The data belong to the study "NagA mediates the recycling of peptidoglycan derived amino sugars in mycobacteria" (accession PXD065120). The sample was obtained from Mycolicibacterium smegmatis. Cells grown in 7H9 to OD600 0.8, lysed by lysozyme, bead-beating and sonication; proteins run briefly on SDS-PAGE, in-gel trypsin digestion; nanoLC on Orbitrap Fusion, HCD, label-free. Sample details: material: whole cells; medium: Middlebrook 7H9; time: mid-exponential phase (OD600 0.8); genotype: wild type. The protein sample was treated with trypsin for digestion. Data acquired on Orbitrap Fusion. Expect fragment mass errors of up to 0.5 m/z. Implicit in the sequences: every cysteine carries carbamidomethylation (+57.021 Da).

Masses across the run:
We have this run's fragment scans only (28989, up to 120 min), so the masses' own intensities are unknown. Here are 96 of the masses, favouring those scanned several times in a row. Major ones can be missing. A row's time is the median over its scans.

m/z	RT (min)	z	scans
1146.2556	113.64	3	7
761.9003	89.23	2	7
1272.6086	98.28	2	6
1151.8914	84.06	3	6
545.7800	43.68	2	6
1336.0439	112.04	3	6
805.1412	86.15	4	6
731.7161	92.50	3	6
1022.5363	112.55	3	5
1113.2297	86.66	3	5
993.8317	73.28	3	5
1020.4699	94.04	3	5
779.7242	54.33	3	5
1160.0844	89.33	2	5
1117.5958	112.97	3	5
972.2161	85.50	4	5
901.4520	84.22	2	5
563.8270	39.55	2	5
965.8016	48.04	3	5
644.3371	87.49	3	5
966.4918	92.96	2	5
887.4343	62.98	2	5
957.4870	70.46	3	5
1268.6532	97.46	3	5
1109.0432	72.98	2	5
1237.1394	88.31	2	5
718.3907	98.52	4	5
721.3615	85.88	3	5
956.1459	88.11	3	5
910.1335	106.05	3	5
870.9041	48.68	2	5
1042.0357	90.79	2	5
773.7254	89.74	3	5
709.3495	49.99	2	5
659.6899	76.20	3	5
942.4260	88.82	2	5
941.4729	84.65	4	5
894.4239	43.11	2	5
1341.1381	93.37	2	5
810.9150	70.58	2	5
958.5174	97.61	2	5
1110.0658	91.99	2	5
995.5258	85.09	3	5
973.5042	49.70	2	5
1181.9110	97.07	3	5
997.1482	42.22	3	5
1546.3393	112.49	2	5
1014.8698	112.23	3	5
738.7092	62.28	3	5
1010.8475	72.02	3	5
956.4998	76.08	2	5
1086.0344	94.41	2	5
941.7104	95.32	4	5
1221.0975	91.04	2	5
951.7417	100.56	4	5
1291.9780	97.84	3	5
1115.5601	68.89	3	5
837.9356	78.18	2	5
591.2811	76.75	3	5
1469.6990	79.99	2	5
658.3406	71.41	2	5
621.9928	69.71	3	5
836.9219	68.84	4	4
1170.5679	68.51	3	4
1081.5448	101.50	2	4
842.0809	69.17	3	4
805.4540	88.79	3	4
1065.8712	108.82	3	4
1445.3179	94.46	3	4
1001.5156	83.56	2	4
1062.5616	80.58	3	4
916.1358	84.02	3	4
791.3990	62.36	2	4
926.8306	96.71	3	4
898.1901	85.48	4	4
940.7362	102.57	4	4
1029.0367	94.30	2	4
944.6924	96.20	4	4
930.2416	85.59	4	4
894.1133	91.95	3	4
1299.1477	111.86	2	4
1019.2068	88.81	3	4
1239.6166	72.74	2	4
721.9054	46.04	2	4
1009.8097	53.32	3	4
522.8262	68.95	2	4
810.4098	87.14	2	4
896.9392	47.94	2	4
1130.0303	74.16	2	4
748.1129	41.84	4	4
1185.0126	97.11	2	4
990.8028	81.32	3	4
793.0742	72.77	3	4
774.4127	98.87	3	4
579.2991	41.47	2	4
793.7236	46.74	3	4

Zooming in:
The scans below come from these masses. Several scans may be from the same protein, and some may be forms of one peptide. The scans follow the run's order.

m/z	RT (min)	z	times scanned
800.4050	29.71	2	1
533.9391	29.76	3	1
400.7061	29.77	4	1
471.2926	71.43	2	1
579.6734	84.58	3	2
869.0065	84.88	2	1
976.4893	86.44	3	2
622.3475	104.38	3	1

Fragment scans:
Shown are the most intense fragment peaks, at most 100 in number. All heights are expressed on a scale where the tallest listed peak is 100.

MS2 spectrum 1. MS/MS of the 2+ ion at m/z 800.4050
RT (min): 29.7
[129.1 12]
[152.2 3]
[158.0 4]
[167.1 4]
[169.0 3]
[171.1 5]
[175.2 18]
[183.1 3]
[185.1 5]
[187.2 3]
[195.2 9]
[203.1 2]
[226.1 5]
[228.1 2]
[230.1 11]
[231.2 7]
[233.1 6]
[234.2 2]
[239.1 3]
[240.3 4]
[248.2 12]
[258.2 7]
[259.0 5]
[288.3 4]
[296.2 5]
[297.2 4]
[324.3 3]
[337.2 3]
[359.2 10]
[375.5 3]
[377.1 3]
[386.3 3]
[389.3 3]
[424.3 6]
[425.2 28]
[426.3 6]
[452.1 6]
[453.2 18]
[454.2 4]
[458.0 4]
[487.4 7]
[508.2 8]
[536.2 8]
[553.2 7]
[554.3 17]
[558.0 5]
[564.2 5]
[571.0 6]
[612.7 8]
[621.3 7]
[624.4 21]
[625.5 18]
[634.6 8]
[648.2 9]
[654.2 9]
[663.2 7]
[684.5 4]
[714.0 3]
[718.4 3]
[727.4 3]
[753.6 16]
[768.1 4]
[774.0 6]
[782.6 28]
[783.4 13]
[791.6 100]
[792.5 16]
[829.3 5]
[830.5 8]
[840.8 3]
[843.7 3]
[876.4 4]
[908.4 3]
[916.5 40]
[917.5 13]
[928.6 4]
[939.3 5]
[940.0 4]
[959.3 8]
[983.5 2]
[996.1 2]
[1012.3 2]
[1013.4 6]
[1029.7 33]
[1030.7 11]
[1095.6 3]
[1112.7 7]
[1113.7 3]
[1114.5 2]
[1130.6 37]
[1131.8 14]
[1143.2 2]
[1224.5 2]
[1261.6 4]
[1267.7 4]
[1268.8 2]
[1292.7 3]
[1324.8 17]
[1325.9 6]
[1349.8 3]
Possible identities:
  QFGHTLYEHQALR	secure, 99%
Fragment ions:
mz,ion
175.2,y1
248.2,a2
258.2,b2-H2O
288.3,y2
359.2,y3
453.2,b4-NH3
454.2,b4-NH3 iso1
487.4,y4
553.2,b5-H2O
554.3,b5-NH3
624.4,y5
654.2,y11-H2O^2
684.5,b6
753.6,y6
791.6,parent-H2O^2
830.5,b7-NH3
916.5,y7
917.5,y7 iso1
1029.7,y8
1030.7,y8 iso1
1095.6,b9-H2O
1112.7,y9-H2O
1130.6,y9
1131.8,y9 iso1
1267.7,y10
1268.8,y10 iso1
1324.8,y11
1325.9,y11 iso1

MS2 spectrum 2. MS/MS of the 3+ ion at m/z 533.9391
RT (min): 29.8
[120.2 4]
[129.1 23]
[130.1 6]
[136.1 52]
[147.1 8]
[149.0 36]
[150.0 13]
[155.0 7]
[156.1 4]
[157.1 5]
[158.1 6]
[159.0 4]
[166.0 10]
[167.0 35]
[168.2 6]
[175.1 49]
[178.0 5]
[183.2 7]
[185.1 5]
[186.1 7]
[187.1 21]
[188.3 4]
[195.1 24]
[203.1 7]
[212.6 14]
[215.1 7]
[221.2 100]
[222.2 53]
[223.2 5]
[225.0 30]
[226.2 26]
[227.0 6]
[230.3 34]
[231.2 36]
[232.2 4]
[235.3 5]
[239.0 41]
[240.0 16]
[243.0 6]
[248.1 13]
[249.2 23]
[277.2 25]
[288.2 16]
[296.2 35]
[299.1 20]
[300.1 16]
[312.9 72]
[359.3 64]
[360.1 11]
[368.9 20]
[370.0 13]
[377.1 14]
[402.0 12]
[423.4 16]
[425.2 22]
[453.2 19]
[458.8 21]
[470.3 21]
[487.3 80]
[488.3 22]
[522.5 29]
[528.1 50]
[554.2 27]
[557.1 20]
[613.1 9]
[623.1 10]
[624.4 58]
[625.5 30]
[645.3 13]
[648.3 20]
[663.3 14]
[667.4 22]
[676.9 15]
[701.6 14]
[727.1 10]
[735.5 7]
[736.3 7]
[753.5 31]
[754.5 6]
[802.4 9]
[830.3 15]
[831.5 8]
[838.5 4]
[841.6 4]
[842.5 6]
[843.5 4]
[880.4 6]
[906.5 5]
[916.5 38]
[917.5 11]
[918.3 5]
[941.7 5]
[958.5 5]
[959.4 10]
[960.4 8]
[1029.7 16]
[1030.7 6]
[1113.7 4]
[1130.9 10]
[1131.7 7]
The same neutral mass as scan 1, at another charge and at about the same time. The peaks in common include scan 1's y1, y2, y3, y4, y5, y6, y7 and y8.
Possible identities:
  QFGHTLYEHQALR	secure, 99%
Fragment ions:
mz,ion
120.2,imm. F
136.1,imm. Y
175.1,y1
248.1,a2
288.2,y2
312.9,y5^2
359.3,y3
377.1,y6^2
423.4,y10^3
453.2,b4-NH3
458.8,y7^2
470.3,b4
487.3,y4
488.3,y4 iso1
528.1,parent-H2O^3
554.2,b5-NH3
624.4,y5
625.5,y5 iso1
667.4,b6-NH3
753.5,y6
754.5,y6 iso1
916.5,y7
917.5,y7 iso1
958.5,b8-H2O
1029.7,y8
1030.7,y8 iso1

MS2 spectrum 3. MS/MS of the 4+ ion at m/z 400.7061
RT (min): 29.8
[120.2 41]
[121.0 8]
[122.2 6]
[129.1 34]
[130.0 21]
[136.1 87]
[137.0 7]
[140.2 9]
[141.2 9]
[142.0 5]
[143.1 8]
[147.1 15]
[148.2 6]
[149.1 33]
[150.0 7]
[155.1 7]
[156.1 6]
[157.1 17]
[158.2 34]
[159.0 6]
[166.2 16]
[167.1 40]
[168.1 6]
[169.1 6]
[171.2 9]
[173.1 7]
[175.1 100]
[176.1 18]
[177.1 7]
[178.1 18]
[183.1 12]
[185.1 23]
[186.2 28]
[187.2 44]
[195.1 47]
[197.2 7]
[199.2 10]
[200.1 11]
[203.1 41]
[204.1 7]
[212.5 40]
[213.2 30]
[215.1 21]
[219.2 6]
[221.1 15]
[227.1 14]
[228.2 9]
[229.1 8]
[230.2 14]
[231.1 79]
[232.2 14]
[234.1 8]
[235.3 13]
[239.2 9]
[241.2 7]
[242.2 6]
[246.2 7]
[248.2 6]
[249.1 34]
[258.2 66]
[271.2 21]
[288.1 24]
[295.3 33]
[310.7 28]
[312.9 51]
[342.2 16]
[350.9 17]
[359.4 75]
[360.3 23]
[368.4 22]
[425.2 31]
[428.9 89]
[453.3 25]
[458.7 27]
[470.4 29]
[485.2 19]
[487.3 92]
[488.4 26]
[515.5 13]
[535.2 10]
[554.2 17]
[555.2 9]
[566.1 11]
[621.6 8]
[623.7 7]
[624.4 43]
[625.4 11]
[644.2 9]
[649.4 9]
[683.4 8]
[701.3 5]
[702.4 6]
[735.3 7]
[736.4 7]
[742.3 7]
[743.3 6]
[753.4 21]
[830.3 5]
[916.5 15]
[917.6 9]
The same neutral mass as scan 1, in a different charge state and at about the same time. Shared peaks include that scan's y1, y2, y3, y4, y5, y6 and y7.
Possible identities:
  QFGHTLYEHQALR	secure, 99%
Fragment ions:
mz,ion
120.2,imm. F
136.1,imm. Y
157.1,y1-H2O
175.1,y1
248.2,a2
271.2,y2-NH3
288.1,y2
312.9,y5^2
342.2,y3-NH3
359.4,y3
360.3,y3 iso1
453.3,b4-NH3
487.3,y4
488.4,y4 iso1
515.5,y8^2
566.1,y9^2
621.6,b10^2
624.4,y5
625.4,y5 iso1
753.4,y6
916.5,y7
917.6,y7 iso1

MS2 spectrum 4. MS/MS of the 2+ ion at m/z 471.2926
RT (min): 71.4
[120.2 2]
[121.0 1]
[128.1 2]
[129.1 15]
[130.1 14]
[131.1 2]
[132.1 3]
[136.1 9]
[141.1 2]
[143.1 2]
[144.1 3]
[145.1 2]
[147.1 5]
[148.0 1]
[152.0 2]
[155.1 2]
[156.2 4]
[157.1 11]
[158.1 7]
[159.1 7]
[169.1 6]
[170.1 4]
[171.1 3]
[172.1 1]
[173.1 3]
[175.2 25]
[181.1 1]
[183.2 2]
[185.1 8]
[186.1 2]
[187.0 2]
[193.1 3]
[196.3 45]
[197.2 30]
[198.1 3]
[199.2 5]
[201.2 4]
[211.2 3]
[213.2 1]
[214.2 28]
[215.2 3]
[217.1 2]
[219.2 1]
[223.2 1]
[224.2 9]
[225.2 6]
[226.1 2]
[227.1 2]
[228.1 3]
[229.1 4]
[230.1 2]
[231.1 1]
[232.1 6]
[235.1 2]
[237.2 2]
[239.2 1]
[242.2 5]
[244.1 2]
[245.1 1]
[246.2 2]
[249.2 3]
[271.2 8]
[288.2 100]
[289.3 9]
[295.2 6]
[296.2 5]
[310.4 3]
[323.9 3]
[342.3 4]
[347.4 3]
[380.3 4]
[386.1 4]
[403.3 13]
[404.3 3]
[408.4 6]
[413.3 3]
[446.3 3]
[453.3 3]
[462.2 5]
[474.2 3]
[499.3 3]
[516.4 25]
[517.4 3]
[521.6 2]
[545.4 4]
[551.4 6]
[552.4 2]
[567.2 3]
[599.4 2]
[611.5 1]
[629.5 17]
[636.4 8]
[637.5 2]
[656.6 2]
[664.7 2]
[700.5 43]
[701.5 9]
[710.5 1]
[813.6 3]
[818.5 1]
Possible identities:
  QIALLDLR	secure, 99%
Fragment ions:
mz,ion
157.1,y1-H2O
175.2,y1
214.2,a2
224.2,b2-H2O
242.2,b2
271.2,y2-NH3
288.2,y2
295.2,b3-H2O
403.3,y3
404.3,y3 iso1
408.4,b4-H2O
499.3,y4-NH3
516.4,y4
517.4,y4 iso1
629.5,y5
636.4,b6-H2O
700.5,y6
701.5,y6 iso1
813.6,y7

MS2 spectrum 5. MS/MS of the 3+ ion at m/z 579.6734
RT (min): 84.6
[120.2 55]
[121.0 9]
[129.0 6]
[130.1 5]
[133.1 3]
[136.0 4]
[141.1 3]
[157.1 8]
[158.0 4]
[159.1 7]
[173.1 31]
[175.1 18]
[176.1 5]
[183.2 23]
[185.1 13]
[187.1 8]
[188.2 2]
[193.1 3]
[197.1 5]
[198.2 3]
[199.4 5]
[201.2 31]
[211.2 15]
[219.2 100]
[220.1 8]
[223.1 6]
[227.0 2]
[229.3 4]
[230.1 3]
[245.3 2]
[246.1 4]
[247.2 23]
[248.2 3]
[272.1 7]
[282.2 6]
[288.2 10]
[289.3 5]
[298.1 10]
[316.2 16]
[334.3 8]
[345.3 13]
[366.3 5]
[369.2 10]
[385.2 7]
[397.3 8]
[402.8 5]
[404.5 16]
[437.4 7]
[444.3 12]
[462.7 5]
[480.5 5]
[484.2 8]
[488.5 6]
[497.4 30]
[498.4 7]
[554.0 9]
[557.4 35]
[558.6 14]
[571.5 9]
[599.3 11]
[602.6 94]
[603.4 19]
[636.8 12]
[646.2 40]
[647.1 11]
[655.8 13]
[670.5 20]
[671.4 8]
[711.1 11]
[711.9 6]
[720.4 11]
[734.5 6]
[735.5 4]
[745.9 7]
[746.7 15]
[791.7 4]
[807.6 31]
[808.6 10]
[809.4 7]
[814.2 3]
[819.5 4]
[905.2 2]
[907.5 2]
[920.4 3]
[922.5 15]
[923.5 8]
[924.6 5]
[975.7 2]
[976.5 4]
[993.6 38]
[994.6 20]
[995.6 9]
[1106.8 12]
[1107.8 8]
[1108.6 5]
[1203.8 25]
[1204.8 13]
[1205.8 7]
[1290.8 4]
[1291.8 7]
Possible identities:
  FVSLSPIADHIIVVAR	secure, 99%
Fragment ions:
mz,ion
120.2,imm. F
173.1,y3^2
175.1,y1
219.2,a2
246.1,y2
247.2,b2
316.2,b3-H2O or b6^2
334.3,b3
345.3,y3
404.5,y7^2
444.3,y4
497.4,y9^2
554.0,y10^2
557.4,y5
558.6,y5 iso1
602.6,y11^2
646.2,y12^2
670.5,y6
671.4,y6 iso1
746.7,b14^2
807.6,y7
808.6,y7 iso1
922.5,y8
923.5,y8 iso1
993.6,y9
994.6,y9 iso1
1106.8,y10
1107.8,y10 iso1
1203.8,y11
1204.8,y11 iso1
1290.8,y12

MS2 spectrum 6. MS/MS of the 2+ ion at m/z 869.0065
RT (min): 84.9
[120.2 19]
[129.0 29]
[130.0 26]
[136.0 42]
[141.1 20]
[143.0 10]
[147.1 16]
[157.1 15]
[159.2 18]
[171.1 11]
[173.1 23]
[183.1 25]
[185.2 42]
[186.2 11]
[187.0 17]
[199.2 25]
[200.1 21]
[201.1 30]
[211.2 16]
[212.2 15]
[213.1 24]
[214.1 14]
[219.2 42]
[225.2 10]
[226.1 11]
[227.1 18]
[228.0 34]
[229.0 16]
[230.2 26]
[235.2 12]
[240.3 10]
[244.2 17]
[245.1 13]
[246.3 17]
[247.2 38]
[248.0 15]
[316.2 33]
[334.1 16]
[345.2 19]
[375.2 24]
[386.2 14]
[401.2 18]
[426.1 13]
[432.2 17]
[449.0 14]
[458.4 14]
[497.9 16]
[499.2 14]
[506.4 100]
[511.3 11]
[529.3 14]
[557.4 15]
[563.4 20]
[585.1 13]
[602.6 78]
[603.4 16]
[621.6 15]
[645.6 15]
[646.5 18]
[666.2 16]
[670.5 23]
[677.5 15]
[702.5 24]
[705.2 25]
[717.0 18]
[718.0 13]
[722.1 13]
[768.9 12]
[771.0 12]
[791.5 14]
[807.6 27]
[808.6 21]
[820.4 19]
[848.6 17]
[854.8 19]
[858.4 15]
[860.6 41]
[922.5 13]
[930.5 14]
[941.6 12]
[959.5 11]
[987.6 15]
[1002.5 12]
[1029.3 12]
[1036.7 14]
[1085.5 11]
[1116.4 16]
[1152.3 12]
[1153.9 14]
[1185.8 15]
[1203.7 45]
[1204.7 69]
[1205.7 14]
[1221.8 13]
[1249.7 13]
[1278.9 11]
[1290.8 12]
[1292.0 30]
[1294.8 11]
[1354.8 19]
The same neutral mass as scan 5, at another charge and at about the same time. Shared peaks include that scan's y3, y5, y6, y7, y8, y11, y11^2 and y12.
Possible identities:
  FVSLSPIADHIIVVAR	secure, 99%
Fragment ions:
mz,ion
157.1,y1-H2O
219.2,a2
228.0,y2-H2O
246.3,y2
247.2,b2
316.2,b3-H2O
334.1,b3
345.2,y3
557.4,y5
602.6,y11^2
670.5,y6
702.5,y13^2
807.6,y7
922.5,y8
930.5,b9
1185.8,y11-H2O
1203.7,y11
1290.8,y12

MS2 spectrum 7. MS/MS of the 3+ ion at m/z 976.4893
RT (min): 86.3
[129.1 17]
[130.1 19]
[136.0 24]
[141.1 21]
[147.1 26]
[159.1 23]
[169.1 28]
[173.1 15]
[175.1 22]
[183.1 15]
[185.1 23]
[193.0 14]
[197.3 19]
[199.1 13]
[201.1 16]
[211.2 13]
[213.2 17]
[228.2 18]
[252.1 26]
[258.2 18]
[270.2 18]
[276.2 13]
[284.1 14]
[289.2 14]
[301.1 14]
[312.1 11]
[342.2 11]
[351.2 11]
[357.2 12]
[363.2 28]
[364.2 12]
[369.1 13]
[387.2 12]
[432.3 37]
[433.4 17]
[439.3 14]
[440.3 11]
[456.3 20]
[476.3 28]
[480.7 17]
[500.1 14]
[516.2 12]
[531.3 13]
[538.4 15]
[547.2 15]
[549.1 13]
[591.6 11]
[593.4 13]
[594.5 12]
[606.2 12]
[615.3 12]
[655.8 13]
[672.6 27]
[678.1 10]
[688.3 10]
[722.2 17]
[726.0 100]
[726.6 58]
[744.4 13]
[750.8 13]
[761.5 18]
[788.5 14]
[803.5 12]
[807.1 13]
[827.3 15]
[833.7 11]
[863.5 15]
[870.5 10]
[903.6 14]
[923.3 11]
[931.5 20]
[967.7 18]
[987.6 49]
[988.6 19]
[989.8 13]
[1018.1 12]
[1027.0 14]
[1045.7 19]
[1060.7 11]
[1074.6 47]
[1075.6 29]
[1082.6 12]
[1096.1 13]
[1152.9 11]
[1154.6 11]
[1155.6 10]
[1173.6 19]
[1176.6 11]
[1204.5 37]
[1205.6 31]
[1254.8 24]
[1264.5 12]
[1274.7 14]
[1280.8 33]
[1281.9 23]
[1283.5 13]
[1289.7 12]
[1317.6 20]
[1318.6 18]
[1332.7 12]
Possible identities:
  SGRPLEYGAGSELPAPATVSPELTDWAR	secure, 99%
Fragment ions:
mz,ion
136.0,imm. Y
159.1,imm. W
175.1,y1
228.2,y2-H2O
301.1,b3
432.3,y3
547.2,y4
761.5,y6
803.5,b7
931.5,b9
987.6,y8
1074.6,y9
1173.6,y10
1204.5,b12
1205.6,b12 iso1
1274.7,y11
1317.6,b13
1318.6,b13 iso1

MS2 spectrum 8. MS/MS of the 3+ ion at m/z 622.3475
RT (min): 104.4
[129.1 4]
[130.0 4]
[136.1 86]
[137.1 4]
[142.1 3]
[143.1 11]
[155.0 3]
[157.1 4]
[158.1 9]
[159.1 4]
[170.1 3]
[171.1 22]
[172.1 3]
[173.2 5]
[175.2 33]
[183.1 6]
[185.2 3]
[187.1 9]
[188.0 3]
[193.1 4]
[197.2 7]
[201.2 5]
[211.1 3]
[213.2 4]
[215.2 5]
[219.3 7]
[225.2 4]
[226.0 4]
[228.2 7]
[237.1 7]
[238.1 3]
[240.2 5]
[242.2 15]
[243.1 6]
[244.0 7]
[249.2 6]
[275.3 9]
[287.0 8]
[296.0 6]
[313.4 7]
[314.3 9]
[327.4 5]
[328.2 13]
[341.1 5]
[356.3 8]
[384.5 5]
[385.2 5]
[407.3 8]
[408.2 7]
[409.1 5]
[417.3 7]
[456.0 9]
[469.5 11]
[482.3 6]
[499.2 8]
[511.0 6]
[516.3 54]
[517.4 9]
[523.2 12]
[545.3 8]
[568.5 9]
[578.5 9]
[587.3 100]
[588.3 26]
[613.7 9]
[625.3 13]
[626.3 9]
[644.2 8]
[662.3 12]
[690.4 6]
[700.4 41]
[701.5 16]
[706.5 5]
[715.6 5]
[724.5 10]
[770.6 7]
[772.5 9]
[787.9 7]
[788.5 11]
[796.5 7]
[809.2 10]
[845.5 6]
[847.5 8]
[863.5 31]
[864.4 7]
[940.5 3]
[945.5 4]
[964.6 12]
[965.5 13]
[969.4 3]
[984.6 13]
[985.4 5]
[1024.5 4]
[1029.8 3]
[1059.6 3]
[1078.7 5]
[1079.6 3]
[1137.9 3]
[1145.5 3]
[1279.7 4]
Possible identities:
  IGAVGAVGYLTYLAGNAVR	secure, 99%
Fragment ions:
mz,ion
136.1,imm. Y
143.1,a2
158.1,y1-NH3
171.1,b2
173.2,y3^2
175.2,y1
242.2,b3
328.2,y3-NH3
516.3,y5
517.4,y5 iso1
568.5,b7
587.3,y6
588.3,y6 iso1
625.3,b8
700.4,y7
701.5,y7 iso1
788.5,b9
796.5,b17^2
845.5,y8-H2O
863.5,y8
864.4,y8 iso1
964.6,y9
984.6,b11-H2O
985.4,b11-H2O iso1
1059.6,y10-H2O
1279.7,y12-H2O

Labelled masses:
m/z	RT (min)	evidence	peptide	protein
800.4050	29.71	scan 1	QFGHTLYEHQALR	mbtN
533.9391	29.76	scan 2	QFGHTLYEHQALR	mbtN
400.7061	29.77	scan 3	QFGHTLYEHQALR	mbtN
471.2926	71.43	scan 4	QIALLDLR	Rhodanese-like protein (I7GCJ2)
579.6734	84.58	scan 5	FVSLSPIADHIIVVAR	mbtN
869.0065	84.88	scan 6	FVSLSPIADHIIVVAR	mbtN
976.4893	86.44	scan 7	SGRPLEYGAGSELPAPATVSPELTDWAR	Rhodanese-like protein (I7GCJ2)
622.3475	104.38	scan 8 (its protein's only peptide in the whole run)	IGAVGAVGYLTYLAGNAVR	DoxX family protein (I7G2G0) (rests on one peptide)

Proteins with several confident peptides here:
- Scans 1, 2, 3, 5 and 6: 2 peptides of Acyl-[acyl-carrier-protein] dehydrogenase MbtN (mbtN, I7FZF6). These scans cover residues 159-174 and 273-285 of its 394 residues.
- Scans 4 and 7: 2 peptides of Rhodanese-like protein (MSMEI_4477, I7GCJ2). These scans cover residues 20-27 and 225-252 of its 518 residues.